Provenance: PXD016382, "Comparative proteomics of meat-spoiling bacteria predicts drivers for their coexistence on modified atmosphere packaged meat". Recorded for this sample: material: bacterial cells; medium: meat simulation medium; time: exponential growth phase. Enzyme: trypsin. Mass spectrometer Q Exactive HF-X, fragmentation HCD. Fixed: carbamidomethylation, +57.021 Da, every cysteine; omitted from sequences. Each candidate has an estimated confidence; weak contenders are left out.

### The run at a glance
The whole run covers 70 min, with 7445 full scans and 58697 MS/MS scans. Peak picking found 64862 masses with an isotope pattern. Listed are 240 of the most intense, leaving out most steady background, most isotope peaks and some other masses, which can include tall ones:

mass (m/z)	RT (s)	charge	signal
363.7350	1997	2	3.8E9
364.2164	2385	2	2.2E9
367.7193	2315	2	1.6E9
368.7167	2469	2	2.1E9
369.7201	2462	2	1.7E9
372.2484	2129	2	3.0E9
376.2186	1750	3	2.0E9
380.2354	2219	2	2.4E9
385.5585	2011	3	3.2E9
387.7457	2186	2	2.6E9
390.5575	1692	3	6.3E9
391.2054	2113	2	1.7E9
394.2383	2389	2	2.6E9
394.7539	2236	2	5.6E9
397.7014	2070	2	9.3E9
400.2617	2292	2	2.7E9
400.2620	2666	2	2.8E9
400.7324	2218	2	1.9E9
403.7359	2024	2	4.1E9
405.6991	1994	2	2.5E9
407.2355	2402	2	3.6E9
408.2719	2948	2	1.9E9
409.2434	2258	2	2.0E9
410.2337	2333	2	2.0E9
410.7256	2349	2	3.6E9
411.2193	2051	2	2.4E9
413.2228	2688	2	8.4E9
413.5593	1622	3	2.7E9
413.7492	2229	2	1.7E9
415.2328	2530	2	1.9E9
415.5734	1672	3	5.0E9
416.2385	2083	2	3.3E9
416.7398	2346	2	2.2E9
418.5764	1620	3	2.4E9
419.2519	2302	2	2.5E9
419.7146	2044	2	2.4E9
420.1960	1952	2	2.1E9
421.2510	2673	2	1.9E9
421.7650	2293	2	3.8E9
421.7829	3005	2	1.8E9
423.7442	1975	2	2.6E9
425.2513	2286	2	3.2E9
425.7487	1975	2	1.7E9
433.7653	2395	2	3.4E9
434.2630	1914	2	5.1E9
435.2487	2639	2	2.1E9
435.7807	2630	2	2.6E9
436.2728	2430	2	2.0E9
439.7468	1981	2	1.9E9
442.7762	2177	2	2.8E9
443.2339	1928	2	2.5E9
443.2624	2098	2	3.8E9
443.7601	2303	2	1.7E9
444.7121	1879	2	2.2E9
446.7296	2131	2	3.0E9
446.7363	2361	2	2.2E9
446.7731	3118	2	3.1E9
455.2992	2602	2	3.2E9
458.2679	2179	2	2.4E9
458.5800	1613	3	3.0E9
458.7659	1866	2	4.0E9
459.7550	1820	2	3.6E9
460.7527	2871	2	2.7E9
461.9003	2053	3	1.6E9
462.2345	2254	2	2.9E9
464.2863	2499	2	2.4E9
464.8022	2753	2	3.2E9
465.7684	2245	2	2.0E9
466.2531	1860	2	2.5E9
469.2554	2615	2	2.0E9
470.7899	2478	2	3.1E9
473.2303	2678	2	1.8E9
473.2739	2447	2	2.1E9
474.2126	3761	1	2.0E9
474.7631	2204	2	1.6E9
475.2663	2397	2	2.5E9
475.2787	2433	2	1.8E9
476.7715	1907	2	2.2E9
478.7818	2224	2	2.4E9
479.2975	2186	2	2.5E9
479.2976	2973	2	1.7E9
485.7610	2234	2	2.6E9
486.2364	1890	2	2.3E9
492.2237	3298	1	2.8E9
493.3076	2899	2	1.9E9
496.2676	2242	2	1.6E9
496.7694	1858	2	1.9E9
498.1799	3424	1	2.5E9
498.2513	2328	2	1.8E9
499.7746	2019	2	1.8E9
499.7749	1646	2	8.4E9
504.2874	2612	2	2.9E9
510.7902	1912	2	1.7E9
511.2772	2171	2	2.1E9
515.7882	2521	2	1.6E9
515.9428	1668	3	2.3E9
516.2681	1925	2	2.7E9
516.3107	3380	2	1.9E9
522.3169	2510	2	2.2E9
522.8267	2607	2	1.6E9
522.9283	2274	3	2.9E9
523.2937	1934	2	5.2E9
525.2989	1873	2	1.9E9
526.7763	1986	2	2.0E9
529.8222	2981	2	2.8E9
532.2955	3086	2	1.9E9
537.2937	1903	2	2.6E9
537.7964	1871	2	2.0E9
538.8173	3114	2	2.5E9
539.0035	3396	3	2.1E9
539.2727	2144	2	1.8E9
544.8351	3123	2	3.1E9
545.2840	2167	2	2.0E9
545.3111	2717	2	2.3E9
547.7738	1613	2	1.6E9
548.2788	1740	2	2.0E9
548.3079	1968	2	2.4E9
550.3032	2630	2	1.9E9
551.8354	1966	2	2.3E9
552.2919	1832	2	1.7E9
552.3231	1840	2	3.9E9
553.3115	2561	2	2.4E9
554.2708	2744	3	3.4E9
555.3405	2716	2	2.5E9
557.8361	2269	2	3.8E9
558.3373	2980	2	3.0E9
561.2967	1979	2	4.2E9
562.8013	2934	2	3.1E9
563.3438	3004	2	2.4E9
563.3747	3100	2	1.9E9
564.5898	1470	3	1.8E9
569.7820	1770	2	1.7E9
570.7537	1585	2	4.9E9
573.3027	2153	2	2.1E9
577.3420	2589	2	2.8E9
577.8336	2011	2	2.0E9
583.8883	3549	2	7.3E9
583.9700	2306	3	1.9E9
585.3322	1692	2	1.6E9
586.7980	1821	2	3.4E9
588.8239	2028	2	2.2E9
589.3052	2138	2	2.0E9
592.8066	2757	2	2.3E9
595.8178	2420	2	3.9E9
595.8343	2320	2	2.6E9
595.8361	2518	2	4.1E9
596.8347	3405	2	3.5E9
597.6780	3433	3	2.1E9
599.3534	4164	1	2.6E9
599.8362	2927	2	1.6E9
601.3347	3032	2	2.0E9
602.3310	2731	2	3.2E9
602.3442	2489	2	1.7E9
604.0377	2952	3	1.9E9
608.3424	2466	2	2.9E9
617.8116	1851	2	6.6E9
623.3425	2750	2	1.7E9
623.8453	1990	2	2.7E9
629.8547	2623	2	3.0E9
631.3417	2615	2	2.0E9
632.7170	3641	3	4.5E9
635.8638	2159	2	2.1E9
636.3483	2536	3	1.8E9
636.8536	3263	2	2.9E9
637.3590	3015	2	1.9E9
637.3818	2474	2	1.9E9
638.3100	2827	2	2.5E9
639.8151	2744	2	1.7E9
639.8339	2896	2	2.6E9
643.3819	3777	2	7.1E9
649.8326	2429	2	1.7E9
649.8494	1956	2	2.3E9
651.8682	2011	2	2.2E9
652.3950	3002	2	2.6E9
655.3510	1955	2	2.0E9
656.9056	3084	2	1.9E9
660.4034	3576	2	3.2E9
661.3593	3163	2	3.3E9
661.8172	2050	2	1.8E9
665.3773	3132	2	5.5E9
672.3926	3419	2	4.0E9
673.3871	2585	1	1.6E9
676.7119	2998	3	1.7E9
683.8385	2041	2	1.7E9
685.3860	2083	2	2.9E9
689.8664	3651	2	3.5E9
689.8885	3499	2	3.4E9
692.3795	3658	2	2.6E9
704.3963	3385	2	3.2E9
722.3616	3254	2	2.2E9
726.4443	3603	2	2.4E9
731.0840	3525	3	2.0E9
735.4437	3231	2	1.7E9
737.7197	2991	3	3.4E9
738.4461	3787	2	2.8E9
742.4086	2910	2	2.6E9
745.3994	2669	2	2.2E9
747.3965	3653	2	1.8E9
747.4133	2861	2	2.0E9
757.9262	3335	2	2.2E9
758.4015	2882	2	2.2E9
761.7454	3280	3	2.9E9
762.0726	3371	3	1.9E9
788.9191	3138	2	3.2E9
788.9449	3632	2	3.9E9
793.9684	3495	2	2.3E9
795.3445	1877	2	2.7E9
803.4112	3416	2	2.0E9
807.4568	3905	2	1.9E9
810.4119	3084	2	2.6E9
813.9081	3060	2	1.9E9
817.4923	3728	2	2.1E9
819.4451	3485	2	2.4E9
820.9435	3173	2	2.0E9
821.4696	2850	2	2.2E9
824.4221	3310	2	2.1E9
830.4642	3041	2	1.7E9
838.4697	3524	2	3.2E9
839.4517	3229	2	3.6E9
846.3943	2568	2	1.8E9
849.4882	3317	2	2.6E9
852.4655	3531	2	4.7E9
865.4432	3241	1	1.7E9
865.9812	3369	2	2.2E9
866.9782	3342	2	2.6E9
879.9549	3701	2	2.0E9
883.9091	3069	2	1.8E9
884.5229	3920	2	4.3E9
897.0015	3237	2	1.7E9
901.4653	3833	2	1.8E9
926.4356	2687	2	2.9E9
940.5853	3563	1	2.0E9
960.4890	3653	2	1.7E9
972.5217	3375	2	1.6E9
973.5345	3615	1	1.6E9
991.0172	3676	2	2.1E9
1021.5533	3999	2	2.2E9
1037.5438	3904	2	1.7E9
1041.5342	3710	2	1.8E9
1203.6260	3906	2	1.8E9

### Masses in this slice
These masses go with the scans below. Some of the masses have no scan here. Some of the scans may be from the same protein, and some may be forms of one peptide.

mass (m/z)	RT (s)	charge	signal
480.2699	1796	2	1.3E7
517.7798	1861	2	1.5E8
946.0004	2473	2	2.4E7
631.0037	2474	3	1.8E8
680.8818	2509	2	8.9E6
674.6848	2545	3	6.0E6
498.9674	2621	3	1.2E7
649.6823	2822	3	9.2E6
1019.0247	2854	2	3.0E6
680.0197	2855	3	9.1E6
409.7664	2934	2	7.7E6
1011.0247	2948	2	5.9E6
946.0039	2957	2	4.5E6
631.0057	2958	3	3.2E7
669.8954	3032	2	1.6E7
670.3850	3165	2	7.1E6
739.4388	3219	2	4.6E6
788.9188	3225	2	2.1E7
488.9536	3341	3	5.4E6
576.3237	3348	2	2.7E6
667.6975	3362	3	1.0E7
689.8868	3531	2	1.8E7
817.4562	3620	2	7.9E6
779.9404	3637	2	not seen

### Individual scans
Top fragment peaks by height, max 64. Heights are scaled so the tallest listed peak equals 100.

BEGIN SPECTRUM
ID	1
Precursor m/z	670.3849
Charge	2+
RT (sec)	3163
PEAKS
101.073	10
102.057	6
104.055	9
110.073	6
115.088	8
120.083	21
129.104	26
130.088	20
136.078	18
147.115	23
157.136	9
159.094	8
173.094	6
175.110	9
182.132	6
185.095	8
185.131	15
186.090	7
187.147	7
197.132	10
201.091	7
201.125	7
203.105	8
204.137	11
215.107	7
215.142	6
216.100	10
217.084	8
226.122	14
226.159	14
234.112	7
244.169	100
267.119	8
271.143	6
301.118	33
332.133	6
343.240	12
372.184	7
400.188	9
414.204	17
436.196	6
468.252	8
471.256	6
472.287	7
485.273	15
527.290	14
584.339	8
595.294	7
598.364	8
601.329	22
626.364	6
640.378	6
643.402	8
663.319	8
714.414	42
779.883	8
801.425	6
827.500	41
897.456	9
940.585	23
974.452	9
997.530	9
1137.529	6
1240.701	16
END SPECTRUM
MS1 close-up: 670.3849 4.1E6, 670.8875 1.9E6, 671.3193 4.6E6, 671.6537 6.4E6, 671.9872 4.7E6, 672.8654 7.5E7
Identified fragments:
- Imm-Q, 101.073
- Imm-E, 102.057
- y1-18, 129.104
- y1-17, 130.088
- y1, 147.115
- b2, 215.107
- y2-18, 226.159
- y2, 244.169
- int(N[+0.9840]GQ), 301.118
- y3, 343.240
- int(IEE), 372.184
- b4, 400.188
- int(N[+0.9840]GQL), 414.204
- int(IEEV), 471.256
- y4, 472.287
- a6, 598.364
- y5, 601.329
- b6, 626.364
- y6, 714.414
- y7, 827.500
- y8, 940.585
- b9, 997.530
- y11, 1240.701
Candidates, best first:
1. VN[+0.9840]GQLLIEEVPK	0.99

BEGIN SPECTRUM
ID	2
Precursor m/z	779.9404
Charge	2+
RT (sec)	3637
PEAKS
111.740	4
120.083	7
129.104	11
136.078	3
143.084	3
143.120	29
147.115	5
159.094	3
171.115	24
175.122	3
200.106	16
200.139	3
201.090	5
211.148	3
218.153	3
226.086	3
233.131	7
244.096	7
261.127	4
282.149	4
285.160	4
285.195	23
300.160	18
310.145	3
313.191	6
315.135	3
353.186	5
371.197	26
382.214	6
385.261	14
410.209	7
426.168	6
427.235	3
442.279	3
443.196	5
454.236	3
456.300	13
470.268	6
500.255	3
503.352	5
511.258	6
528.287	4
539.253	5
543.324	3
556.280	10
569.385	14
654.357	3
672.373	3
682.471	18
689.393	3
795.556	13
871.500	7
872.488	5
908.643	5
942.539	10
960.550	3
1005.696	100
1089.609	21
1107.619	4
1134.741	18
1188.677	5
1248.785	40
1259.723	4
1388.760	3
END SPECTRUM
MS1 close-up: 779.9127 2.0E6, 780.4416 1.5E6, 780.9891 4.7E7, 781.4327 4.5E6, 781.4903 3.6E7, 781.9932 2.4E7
Identified fragments: none made
Candidates, best first: not identified

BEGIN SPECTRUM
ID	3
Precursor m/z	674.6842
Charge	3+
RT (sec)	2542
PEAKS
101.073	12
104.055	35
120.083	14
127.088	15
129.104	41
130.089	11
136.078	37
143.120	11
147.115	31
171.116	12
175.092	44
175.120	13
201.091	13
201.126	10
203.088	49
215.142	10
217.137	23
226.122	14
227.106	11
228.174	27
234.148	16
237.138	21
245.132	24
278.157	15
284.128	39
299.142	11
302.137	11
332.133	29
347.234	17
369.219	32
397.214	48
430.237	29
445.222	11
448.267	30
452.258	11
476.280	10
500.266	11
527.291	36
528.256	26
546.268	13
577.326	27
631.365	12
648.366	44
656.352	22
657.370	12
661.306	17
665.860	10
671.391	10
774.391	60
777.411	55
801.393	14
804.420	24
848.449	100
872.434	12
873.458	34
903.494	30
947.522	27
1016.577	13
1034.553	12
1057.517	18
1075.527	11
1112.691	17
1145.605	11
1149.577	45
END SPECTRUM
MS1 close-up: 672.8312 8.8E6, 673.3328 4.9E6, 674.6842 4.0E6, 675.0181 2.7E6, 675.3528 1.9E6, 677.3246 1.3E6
Identified fragments:
- Imm-M, 104.055
- y1-18, 129.104
- y1-17, 130.089
- int(VA-28), 143.120
- y1, 147.115
- int(VA), 171.116
- a2, 175.092
- int(AE), 201.091
- int(LS), 201.126
- b2, 203.088
- y2, 234.148
- int(VN[+0.9840]S-18), 284.128
- int(VN[+0.9840]S), 302.137
- y3, 347.234
- y4, 476.280
- y5, 577.326
- y6, 648.366
- b6, 661.306
- b7, 774.391
- y7, 777.411
- y8, 848.449
- b8, 873.458
- y9, 947.522
- y10, 1034.553
- b10-18, 1057.517
- b10, 1075.527
- y11, 1149.577
Candidates, best first:
1. MANKTDLVN[+0.9840]SVAEATELSK	0.99

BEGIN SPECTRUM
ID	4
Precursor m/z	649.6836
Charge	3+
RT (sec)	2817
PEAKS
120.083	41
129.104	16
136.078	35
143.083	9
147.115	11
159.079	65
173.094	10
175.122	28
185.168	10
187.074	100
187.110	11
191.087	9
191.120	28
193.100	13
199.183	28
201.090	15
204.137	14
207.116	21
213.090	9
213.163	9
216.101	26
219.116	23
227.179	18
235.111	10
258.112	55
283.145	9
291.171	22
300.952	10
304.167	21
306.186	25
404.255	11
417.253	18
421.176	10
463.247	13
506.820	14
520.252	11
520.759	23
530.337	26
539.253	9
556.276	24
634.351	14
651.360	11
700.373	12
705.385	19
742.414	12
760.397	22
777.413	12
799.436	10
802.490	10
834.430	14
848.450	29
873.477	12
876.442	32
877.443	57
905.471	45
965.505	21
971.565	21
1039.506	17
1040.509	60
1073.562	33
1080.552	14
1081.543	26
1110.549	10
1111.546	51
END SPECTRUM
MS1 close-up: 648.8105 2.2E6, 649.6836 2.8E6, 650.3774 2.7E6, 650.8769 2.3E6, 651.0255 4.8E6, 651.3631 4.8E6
Identified fragments: none made
Candidates, best first: not identified

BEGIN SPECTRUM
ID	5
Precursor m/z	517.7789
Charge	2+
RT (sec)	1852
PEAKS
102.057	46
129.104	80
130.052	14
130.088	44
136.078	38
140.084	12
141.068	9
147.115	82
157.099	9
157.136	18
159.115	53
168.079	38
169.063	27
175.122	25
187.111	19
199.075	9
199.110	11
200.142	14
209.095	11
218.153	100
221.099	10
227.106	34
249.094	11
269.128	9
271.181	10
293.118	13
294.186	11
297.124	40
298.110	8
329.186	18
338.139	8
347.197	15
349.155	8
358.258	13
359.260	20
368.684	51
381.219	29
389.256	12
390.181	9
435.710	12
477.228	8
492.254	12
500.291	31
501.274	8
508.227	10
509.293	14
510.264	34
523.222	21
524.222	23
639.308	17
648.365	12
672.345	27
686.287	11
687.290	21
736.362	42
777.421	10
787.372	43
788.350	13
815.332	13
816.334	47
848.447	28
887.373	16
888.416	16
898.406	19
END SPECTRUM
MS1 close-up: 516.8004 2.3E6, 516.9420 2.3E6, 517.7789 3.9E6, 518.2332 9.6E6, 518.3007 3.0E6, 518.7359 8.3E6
Identified fragments:
- Imm-E, 102.057
- y1-18, 129.104
- y1-17, 130.088
- y1, 147.115
- a2, 159.115
- b2, 187.111
- y6, 648.365
- y8, 848.447
Candidates, best first:
1. SVAEATELSK	0.45

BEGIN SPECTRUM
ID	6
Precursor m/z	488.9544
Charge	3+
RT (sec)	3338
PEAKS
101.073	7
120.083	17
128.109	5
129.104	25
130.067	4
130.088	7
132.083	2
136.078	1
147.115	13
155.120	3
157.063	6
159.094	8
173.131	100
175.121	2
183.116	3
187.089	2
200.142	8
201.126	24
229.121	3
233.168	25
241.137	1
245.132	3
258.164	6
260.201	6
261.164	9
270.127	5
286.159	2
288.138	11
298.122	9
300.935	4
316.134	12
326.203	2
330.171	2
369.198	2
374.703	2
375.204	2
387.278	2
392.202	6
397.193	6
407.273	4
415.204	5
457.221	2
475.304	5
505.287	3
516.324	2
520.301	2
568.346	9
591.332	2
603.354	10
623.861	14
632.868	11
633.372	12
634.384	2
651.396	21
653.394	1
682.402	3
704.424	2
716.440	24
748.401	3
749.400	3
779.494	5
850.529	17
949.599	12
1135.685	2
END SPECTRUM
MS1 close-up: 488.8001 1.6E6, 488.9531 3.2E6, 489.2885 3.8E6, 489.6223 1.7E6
Identified fragments:
- Imm-F, 120.083
- y1-18, 129.104
- y1-17, 130.088
- y1, 147.115
- Imm-W, 159.094
- a2, 173.131
- b2-18, 183.116
- int(AK), 200.142
- b2, 201.126
- int(VE), 229.121
- int(PF), 245.132
- int(WV-28), 258.164
- y2, 260.201
- int(WV), 286.159
- int(EW-28), 288.138
- int(EW-18), 298.122
- int(EW), 316.134
- y5(2+), 326.203
- b3, 330.171
- int(PFF), 392.202
- int(VEW-18), 397.193
- y3, 407.273
- int(VEW), 415.204
- y8(2+), 475.304
- int(PFFL), 505.287
- int(KPFF), 520.301
- y9(2+), 568.346
- y10-18(2+), 623.861
- y10(2+), 632.868
- y10(2+)+i, 633.372
- y5, 651.396
- y11(2+), 682.402
- y6, 779.494
- y7, 850.529
- y8, 949.599
- y9, 1135.685
Candidates, best first:
1. TVEWVAKPFFLK	0.99
Likely co-fragmented peptide: FIISELVR (2+), giving y1 175.121, b2 261.164, y3 387.278, y4 516.324, y5 603.354, y6 716.440

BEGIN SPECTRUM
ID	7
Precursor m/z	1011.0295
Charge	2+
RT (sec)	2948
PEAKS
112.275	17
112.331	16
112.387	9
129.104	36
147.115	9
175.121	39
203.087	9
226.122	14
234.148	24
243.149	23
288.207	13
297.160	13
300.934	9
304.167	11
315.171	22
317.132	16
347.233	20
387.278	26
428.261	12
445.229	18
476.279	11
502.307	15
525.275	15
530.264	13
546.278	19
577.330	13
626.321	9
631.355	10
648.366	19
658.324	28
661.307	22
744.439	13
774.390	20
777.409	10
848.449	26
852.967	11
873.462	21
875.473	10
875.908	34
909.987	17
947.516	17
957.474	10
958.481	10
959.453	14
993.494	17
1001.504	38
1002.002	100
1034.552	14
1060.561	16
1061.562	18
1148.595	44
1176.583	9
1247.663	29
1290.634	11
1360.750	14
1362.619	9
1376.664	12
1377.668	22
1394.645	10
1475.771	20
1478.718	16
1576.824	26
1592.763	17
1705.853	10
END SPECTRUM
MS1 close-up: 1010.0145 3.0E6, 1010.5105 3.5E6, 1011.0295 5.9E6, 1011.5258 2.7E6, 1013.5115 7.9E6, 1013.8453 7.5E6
Against scan 3, this peptide measures about 0.99 Da lighter. Shared peaks include scan 3's y3, y4, y5, y6, y7, y8, y9 and y10. Moved by the same mass: that scan's y11 to 1148.595.
Identified fragments:
- y1-18, 129.104
- y1, 147.115
- b2, 203.087
- y2, 234.148
- int(NK), 243.149
- b3, 317.132
- y3, 347.233
- b4, 445.229
- y4, 476.279
- b5, 546.278
- y5, 577.330
- y6, 648.366
- b6, 661.307
- b7, 774.390
- y7, 777.409
- y8, 848.449
- y16(2+), 852.967
- b8, 873.462
- y17(2+), 909.987
- y9, 947.516
- y10, 1034.552
- y11, 1148.595
- y12, 1247.663
- y13, 1360.750
- y14, 1475.771
- y15, 1576.824
Candidates, best first:
1. MANKTDLVNSVAEATELSK	0.99

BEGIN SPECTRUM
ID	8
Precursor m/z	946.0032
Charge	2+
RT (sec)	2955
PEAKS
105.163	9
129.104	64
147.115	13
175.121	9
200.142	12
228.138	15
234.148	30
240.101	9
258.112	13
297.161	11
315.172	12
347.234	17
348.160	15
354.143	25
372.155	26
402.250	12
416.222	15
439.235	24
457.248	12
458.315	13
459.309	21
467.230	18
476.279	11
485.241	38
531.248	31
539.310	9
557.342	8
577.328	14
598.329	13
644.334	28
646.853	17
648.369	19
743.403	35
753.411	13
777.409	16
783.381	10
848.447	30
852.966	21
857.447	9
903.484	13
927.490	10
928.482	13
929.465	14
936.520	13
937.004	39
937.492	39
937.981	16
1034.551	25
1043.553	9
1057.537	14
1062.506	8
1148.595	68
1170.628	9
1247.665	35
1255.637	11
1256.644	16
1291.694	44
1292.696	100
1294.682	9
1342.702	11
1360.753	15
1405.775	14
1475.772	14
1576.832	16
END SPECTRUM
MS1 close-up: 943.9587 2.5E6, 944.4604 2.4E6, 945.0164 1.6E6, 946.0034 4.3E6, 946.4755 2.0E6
Relative to scan 3, the neutral mass is about 131.04 Da lighter. Shared peaks include that scan's y2, y3, y4, y5, y6, y7, y8 and y10.
Identified fragments:
- y1-18, 129.104
- y1, 147.115
- y2, 234.148
- b3-18, 297.161
- b3, 315.172
- y3, 347.234
- b4, 416.222
- y4, 476.279
- b5, 531.248
- y5, 577.328
- b6, 644.334
- y6, 648.369
- b7, 743.403
- y7, 777.409
- y8, 848.447
- y16(2+), 852.966
- b8, 857.447
- p-17(2+), 937.492
- y10, 1034.551
- b10, 1043.553
- y11, 1148.595
- y12, 1247.665
- y13, 1360.753
- y14, 1475.772
- y15, 1576.832
Candidates, best first:
1. AN[+0.9840]KTDLVNSVAEATELSK	0.98

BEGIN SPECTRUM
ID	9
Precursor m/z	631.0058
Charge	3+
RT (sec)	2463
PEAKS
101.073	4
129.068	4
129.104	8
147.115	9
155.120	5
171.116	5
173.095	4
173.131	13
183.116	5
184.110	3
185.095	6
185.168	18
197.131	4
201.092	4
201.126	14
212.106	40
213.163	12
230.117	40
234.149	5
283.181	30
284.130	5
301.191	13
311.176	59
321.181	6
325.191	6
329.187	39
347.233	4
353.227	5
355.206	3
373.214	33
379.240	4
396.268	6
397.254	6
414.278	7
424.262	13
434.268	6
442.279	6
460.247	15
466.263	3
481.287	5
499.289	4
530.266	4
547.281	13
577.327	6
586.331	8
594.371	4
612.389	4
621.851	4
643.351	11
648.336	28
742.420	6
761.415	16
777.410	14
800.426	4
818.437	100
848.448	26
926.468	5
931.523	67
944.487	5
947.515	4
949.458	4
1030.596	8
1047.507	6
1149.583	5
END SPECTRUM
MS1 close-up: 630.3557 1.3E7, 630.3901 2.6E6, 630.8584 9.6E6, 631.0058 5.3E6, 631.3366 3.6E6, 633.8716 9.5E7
Same neutral mass as scan 8, in a different charge state, but 8 min earlier. A modification may sit on another residue here, which would move the fragments between the two sites. Recurring here: that scan's y1, y2, y3, y5, y7 and y8.
Identified fragments:
- y1-18, 129.104
- y1, 147.115
- y2, 234.149
- y3, 347.233
- b5, 530.266
- y5, 577.327
- b6, 643.351
- b7, 742.420
- y7, 777.410
- y8, 848.448
- b9-18, 926.468
- b9, 944.487
- y9, 947.515
- y11, 1149.583
Candidates, best first:
1. ANKTDLVN[+0.9840]SVAEATELSK	0.90

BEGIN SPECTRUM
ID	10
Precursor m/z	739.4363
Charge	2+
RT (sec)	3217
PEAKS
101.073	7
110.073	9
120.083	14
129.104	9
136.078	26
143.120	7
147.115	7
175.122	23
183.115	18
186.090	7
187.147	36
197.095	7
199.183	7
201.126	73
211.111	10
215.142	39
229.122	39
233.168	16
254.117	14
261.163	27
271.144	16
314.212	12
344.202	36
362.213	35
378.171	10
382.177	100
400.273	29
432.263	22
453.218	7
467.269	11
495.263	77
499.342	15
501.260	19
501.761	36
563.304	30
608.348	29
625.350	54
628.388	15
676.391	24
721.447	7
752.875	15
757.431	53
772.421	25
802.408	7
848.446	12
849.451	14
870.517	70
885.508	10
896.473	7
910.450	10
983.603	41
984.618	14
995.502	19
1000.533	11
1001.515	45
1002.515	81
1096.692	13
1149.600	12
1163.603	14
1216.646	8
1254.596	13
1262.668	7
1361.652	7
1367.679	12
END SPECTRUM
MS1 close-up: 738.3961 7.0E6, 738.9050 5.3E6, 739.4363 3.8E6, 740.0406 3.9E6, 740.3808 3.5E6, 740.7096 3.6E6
Identified fragments:
- Imm-Q, 101.073
- y1, 175.122
- b2, 197.095
- b3, 254.117
- b4, 382.177
- y3, 400.273
- a5, 467.269
- b5, 495.263
- y4, 499.342
- b6, 608.348
- y5, 628.388
- y6, 757.431
- y7, 870.517
- y8, 983.603
- y9, 1096.692
Candidates, best first:
1. VN[-17.0265]GQLLIEEVPKR	0.50
2. VNGQ[-17.0265]LLIEEVPKR	0.25

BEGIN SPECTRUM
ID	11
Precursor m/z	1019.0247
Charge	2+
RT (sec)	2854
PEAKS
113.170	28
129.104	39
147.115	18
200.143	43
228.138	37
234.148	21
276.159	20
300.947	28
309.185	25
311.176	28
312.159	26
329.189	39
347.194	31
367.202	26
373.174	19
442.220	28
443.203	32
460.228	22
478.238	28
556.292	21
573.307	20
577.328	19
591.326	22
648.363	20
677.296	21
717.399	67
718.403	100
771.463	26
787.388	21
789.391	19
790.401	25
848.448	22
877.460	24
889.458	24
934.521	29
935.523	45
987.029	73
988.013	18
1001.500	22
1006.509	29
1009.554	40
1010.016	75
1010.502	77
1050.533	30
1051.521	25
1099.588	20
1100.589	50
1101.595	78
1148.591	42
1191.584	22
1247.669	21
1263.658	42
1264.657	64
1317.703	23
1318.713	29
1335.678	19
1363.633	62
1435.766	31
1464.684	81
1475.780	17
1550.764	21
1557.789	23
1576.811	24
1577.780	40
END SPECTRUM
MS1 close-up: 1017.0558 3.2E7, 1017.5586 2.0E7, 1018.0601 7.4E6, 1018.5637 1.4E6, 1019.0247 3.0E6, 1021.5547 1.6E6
Compared with scan 7, this peptide measures about 15.99 Da heavier. Shared peaks include that scan's y2, y5, y6, y8, y11, y12, y14 and y15. Shifted by that mass: that scan's b6 to 677.296, b8 to 889.458.
Identified fragments:
- y1-18, 129.104
- y1, 147.115
- y2, 234.148
- int(AEAT), 373.174
- y5, 577.328
- y6, 648.363
- b6, 677.296
- y8, 848.448
- b8, 889.458
- p-64(2+), 987.029
- p-18(2+), 1010.016
- p-17(2+), 1010.502
- y11, 1148.591
- y12, 1247.669
- y14, 1475.780
- y15, 1576.811
Candidates, best first:
1. M[+15.9949]ANKTDLVNSVAEATELSK	0.99
Likely co-fragmented peptide: QVTMLTGDNAESAQLMAEK (2+), giving b2 228.138, y2 276.159, b3 329.189, b4 460.228, y4 478.238, y5 591.326, y8 877.460, y11 1191.584, y13 1363.633, y14 1464.684, y15 1577.780

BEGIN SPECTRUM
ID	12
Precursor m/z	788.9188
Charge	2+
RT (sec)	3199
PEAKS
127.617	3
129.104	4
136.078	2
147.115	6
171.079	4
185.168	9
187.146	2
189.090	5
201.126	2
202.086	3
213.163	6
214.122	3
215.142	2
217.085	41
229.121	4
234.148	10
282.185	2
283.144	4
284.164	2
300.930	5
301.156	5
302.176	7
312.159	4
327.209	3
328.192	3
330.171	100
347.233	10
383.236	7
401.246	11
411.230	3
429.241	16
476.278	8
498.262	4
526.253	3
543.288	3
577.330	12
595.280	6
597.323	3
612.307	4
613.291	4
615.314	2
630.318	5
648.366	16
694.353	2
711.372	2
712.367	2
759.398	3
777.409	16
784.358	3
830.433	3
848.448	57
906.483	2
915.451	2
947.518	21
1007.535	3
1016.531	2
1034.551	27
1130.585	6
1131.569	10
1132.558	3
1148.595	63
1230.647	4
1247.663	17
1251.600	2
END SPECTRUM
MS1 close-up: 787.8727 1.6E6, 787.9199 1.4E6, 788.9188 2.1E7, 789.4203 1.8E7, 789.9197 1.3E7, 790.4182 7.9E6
Compared with scan 7, the neutral mass is about 444.22 Da lighter. The peaks in common include scan 7's y5, y6, y7, y8, y9, y10, y11 and y12. Moved by the same mass: scan 7's b6 to 217.085 (b2 here), b7 to 330.171 (b3 here), b8 to 429.241 (b4 here).
Identified fragments:
- y1-18, 129.104
- y1, 147.115
- int(LV-28), 185.168
- a2, 189.090
- int(LS), 201.126
- int(NS), 202.086
- int(LV), 213.163
- int(VN), 214.122
- b2, 217.085
- int(DL), 229.121
- y2, 234.148
- int(VNS-18), 283.144
- int(VNS), 301.156
- a3, 302.176
- b3-18, 312.159
- int(LVN), 327.209
- int(DLV), 328.192
- b3, 330.171
- y3, 347.233
- a4, 401.246
- b4-18, 411.230
- b4, 429.241
- y4, 476.278
- b5-17, 526.253
- b5, 543.288
- y5, 577.330
- b6-18, 612.307
- b6-17, 613.291
- b6, 630.318
- y6, 648.366
- b7-18, 711.372
- b7-17, 712.367
- y7-18, 759.398
- y7, 777.409
- y8-18, 830.433
- y8, 848.448
- y9, 947.518
- y10-18, 1016.531
- y10, 1034.551
- y11-18, 1130.585
- y11-17, 1131.569
- y11, 1148.595
- y12-17, 1230.647
- y12, 1247.663
Candidates, best first:
1. TDLVNSVAEATELSK	0.99

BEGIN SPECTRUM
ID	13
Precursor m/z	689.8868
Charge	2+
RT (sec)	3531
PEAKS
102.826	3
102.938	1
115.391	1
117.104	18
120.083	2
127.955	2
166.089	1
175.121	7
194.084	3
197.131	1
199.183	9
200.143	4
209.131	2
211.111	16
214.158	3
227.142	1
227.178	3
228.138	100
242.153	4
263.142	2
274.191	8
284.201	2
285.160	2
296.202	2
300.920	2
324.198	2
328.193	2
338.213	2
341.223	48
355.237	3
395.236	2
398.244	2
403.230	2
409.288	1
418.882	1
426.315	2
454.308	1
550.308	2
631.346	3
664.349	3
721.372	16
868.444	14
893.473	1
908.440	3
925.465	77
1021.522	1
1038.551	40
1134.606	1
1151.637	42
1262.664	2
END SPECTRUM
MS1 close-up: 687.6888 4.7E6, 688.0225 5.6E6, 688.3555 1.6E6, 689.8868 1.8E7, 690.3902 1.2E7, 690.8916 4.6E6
Identified fragments:
- Imm-F, 120.083
- y1, 175.121
- int(LI-28), 199.183
- a2, 200.143
- b2-17, 211.111
- int(QL-28), 214.158
- int(LI), 227.178
- b2, 228.138
- int(QL), 242.153
- y2, 274.191
- int(LIG), 284.201
- b3-17, 324.198
- b3, 341.223
- int(QLI), 355.237
- a4, 426.315
- b4, 454.308
- y4, 550.308
- y11-18(2+), 631.346
- y5, 664.349
- y6, 721.372
- y7, 868.444
- y8-17, 908.440
- y8, 925.465
- y9-17, 1021.522
- y9, 1038.551
- y10-17, 1134.606
- y10, 1151.637
- y11-17, 1262.664
Candidates, best first:
1. VQLIGFGNFEVR	0.99

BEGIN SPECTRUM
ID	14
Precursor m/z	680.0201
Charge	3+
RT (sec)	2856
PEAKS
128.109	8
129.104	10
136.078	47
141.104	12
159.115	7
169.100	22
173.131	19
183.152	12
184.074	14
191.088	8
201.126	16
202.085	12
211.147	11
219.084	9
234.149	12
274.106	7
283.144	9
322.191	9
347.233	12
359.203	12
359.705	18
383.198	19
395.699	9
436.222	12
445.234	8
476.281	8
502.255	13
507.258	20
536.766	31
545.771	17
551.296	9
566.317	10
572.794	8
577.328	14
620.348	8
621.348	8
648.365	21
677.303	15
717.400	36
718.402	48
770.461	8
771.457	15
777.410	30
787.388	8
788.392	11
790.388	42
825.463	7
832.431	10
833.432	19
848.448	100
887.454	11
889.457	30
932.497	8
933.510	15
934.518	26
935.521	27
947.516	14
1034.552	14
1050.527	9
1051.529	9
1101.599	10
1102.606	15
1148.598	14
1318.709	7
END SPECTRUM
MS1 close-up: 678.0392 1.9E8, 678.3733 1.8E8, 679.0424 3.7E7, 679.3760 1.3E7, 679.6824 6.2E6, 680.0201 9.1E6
Identified fragments:
- y1-18, 129.104
- int(LS-28), 173.131
- int(NS-18), 184.074
- a2, 191.088
- int(LS), 201.126
- int(NS), 202.085
- b2, 219.084
- y2, 234.149
- y3, 347.233
- b7(2+), 395.699
- b8(2+), 445.234
- y4, 476.281
- b9(2+), 502.255
- b10-18(2+), 536.766
- b10(2+), 545.771
- y5, 577.328
- y6, 648.365
- b6, 677.303
- y7, 777.410
- b7, 790.388
- b8-64, 825.463
- y8, 848.448
- b8, 889.457
- y9, 947.516
- y10, 1034.552
- y11, 1148.598
Candidates, best first:
1. M[+15.9949]ANKTDLVNSVAEATELSK with an M+1 precursor	0.99

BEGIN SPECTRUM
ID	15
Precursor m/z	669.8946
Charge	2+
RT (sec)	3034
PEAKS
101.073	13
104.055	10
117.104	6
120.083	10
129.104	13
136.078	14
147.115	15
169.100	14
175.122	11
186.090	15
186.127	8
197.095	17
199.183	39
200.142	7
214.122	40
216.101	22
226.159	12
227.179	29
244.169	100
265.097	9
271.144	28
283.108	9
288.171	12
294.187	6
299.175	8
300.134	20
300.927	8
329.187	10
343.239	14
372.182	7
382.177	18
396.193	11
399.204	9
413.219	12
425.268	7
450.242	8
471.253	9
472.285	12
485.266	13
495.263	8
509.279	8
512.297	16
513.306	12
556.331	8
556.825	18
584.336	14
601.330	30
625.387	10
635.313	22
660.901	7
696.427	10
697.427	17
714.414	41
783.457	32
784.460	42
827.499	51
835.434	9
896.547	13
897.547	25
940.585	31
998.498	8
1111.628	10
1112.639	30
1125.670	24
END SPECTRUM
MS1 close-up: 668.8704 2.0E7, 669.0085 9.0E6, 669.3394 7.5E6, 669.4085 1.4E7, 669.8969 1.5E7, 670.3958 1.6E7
Against scan 1, the neutral mass is about 0.98 Da lighter. Shared peaks include that scan's y1, y2, y3, y4, y5, y6, y7 and y8. Shifted by that mass: scan 1's b2 to 214.122, b4 to 399.204.
Identified fragments:
- Imm-Q, 101.073
- y1-18, 129.104
- y1, 147.115
- a2, 186.127
- b2-17, 197.095
- b2, 214.122
- y2-18, 226.159
- y2, 244.169
- b3, 271.144
- int(GQL), 299.175
- int(NGQ), 300.134
- y3, 343.239
- int(IEE), 372.182
- b4-17, 382.177
- b4, 399.204
- int(NGQL), 413.219
- int(IEEV), 471.253
- y4, 472.285
- int(LIEE), 485.266
- b5-17, 495.263
- y5, 601.330
- y6, 714.414
- y7, 827.499
- y8, 940.585
- y10, 1125.670
Candidates, best first:
1. VNGQLLIEEVPK	0.99
Likely co-fragmented peptide: LLSQLSALSHIR (2+), giving y1 175.122, b2 227.179, y3 425.268, y5 625.387, y6 696.427, y7 783.457, y8 896.547

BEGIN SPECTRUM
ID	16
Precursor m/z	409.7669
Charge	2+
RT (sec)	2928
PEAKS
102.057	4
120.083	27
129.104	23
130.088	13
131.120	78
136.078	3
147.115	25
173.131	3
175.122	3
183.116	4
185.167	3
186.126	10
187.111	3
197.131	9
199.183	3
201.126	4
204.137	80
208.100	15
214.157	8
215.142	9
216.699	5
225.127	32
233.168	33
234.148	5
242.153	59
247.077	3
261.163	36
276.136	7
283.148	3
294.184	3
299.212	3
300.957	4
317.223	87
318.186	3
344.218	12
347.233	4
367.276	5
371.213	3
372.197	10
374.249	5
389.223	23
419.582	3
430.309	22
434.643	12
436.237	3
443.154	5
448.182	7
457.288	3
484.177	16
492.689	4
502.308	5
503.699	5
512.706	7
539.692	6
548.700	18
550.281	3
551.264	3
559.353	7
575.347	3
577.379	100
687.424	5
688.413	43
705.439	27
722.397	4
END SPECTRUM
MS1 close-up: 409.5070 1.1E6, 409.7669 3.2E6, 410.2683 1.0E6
Identified fragments:
- y1-18, 129.104
- y1-17, 130.088
- y1, 147.115
- y2-18, 186.126
- y2-17, 187.111
- b2-64, 197.131
- y2, 204.137
- y3-18, 299.212
- y3, 317.223
- b3-18, 371.213
- b3-17, 372.197
- b3, 389.223
- y4, 430.309
- b4, 502.308
Candidates, best first:
1. M[+15.9949]IKLIGK	0.55

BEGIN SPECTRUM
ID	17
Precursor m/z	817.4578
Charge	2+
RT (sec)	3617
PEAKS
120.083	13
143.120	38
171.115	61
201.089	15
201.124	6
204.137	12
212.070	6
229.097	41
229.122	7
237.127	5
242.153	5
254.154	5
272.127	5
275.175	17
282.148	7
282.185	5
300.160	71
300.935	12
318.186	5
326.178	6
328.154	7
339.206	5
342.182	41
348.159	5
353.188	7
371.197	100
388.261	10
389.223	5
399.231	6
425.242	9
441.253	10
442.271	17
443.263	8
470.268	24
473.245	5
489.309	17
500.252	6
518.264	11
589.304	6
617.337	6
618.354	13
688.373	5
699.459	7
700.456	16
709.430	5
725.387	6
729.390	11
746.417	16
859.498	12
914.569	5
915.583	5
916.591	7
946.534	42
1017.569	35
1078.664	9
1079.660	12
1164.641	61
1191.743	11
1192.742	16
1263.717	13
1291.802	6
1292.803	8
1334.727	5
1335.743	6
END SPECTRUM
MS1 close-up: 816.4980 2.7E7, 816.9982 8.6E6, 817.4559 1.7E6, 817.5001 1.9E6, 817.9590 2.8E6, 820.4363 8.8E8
Identified fragments: none made
Candidates, best first: unassigned

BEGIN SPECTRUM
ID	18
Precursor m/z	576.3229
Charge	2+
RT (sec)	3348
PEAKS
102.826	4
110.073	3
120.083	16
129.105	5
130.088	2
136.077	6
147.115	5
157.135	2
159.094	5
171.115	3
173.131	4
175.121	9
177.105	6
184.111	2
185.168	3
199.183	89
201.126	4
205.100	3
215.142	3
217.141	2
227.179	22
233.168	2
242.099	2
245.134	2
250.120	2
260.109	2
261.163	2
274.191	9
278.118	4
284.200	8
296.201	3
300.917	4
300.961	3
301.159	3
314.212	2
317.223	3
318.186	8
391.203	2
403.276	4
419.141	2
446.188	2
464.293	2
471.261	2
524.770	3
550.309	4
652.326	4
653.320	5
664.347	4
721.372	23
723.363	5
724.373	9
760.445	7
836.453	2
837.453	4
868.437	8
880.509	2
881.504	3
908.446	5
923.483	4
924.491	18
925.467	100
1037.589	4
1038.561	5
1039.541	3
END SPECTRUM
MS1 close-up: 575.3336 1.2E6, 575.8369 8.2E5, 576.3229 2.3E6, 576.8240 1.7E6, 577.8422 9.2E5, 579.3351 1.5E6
Against scan 13, this peptide measures about 227.13 Da lighter. The peaks in common include that scan's y1, y2, y4, y5, y6, y7 and y8. Moved by the same mass: that scan's b4 to 227.179 (b2 here).
Identified fragments:
- Imm-F, 120.083
- int(IG), 171.115
- y1, 175.121
- int(GF-28), 177.105
- a2, 199.183
- int(GF), 205.100
- b2, 227.179
- y2, 274.191
- b3, 284.200
- int(IGF), 318.186
- y4, 550.309
- y5, 664.347
- y6, 721.372
- y7, 868.437
- y8-17, 908.446
- y8, 925.467
Candidates, best first:
1. LIGFGNFEVR	0.99

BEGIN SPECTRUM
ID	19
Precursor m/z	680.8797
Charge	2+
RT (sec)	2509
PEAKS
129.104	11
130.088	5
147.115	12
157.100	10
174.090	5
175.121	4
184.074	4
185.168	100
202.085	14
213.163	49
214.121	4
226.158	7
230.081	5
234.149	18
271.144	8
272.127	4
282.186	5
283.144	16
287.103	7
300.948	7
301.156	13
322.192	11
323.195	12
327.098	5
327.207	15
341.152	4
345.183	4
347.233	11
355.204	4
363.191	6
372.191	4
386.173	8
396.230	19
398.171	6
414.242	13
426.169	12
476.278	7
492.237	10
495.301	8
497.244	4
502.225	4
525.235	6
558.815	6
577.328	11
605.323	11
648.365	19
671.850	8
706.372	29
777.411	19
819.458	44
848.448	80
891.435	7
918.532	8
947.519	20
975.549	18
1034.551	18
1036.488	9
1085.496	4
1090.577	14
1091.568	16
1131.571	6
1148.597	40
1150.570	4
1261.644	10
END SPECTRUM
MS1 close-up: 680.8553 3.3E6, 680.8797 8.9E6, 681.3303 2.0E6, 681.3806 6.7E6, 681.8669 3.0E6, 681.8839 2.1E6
Relative to scan 12, this peptide measures about 216.08 Da lighter. The peaks in common include scan 12's y4, y5, y6, y7, y8, y9, y10 and y11. Shifted by that mass: scan 12's b4 to 213.163 (b2 here), b5 to 327.207 (b3 here), b6 to 414.242 (b4 here).
Identified fragments:
- y1-18, 129.104
- y1-17, 130.088
- y1, 147.115
- int(NS-28), 174.090
- int(NS-18), 184.074
- a2, 185.168
- int(NS), 202.085
- b2, 213.163
- int(VN), 214.121
- y2, 234.149
- int(AEA), 272.127
- int(VNS-18), 283.144
- int(VNS), 301.156
- b3, 327.207
- y3, 347.233
- int(NSVA), 372.191
- b4-18, 396.230
- b4, 414.242
- y4, 476.278
- b5-18, 495.301
- y5, 577.328
- y6, 648.365
- y7, 777.411
- y8, 848.448
- y9, 947.519
- y10, 1034.551
- y11-17, 1131.571
- y11, 1148.597
Candidates, best first:
1. LVNSVAEATELSK	0.99

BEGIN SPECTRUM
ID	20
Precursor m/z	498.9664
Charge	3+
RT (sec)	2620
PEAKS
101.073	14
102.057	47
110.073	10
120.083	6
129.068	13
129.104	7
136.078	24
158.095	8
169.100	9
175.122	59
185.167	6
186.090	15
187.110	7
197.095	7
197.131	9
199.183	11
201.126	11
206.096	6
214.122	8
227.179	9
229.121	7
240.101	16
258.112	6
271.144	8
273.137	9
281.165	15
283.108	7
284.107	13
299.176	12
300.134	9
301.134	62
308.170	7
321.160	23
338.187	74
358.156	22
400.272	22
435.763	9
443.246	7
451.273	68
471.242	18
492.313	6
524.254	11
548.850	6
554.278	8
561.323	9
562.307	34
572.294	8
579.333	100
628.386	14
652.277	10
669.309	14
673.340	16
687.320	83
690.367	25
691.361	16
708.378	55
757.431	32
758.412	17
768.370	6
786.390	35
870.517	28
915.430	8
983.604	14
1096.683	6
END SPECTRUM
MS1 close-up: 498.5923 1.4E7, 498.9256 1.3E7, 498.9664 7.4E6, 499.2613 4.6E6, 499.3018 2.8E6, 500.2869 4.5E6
Compared with scan 15, the neutral mass is about 156.10 Da heavier. The peaks in common include that scan's b2 and b3. Moved by the same mass: that scan's y2 to 400.272 (y3 here), y4 to 628.386 (y5 here), y5 to 757.431 (y6 here), y6 to 870.517 (y7 here), y7 to 983.604 (y8 here).
Identified fragments:
- Imm-Q, 101.073
- Imm-E, 102.057
- y1-17, 158.095
- y1, 175.122
- b2-17, 197.095
- b2, 214.122
- b3, 271.144
- y3, 400.272
- y7(2+), 435.763
- y9(2+), 548.850
- y5, 628.386
- y6, 757.431
- y7, 870.517
- y8, 983.604
- y9, 1096.683
Candidates, best first:
1. VNGQLLIEEVPKR	0.99
Likely co-fragmented peptide: YHGLTDVEQIYR (3+), giving b2 301.134, y2 338.187, b3 358.156, y3 451.273, b4 471.242, b5 572.294, y4 579.333, b6 687.320, y5 708.378, b7 786.390, b8 915.430

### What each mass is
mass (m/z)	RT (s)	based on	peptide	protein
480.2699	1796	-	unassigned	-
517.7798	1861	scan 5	SVAEATELSK (only a guess)	hbs, if the peptide is right
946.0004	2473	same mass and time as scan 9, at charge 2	ANKTDLVN[+0.9840]SVAEATELSK	hbs
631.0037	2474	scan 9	ANKTDLVN[+0.9840]SVAEATELSK	hbs
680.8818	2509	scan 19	LVNSVAEATELSK	hbs
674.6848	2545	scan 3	MANKTDLVN[+0.9840]SVAEATELSK	hbs
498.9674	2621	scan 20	VNGQLLIEEVPKR	rsbV
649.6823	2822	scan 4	unassigned	-
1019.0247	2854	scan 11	M[+15.9949]ANKTDLVNSVAEATELSK	hbs
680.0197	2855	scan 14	M[+15.9949]ANKTDLVNSVAEATELSK with an M+1 precursor	hbs
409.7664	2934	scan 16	M[+15.9949]IKLIGK (uncertain)	Putative metabolite dehydrogenase, NAD-binding (A0A2X0RZZ7), if the peptide is right
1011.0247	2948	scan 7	MANKTDLVNSVAEATELSK	hbs
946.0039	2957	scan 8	AN[+0.9840]KTDLVNSVAEATELSK	hbs
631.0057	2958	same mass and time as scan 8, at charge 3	AN[+0.9840]KTDLVNSVAEATELSK	hbs
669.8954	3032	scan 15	VNGQLLIEEVPK	rsbV
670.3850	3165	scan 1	VN[+0.9840]GQLLIEEVPK	rsbV
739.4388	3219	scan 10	VN[-17.0265]GQLLIEEVPKR (only a guess)	rsbV, if the peptide is right
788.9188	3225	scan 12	TDLVNSVAEATELSK	hbs
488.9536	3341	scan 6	TVEWVAKPFFLK	a variant or close relative of Putative metabolite dehydrogenase, NAD-binding (A0A2X0RZZ7)
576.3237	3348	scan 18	LIGFGNFEVR	hbs
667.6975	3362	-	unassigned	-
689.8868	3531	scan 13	VQLIGFGNFEVR	hbs
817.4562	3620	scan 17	unassigned	-
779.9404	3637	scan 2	unassigned	-

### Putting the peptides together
- Scans 1, 15 and 20: 2 peptides of Anti-sigma factor antagonist (rsbV, A0A1D2K883). These scans cover residues 74-86 of its 114 residues. Scan 10 may belong here too.
- Scans 3, 7, 8, 9, 11, 12, 13, 14, 18 and 19: 6 peptides of HU family DNA-binding protein (hbs, A0A1D2JWY2). These scans cover residues 1-19 and 43-54 of its 91 residues. Scan 5 may belong here too.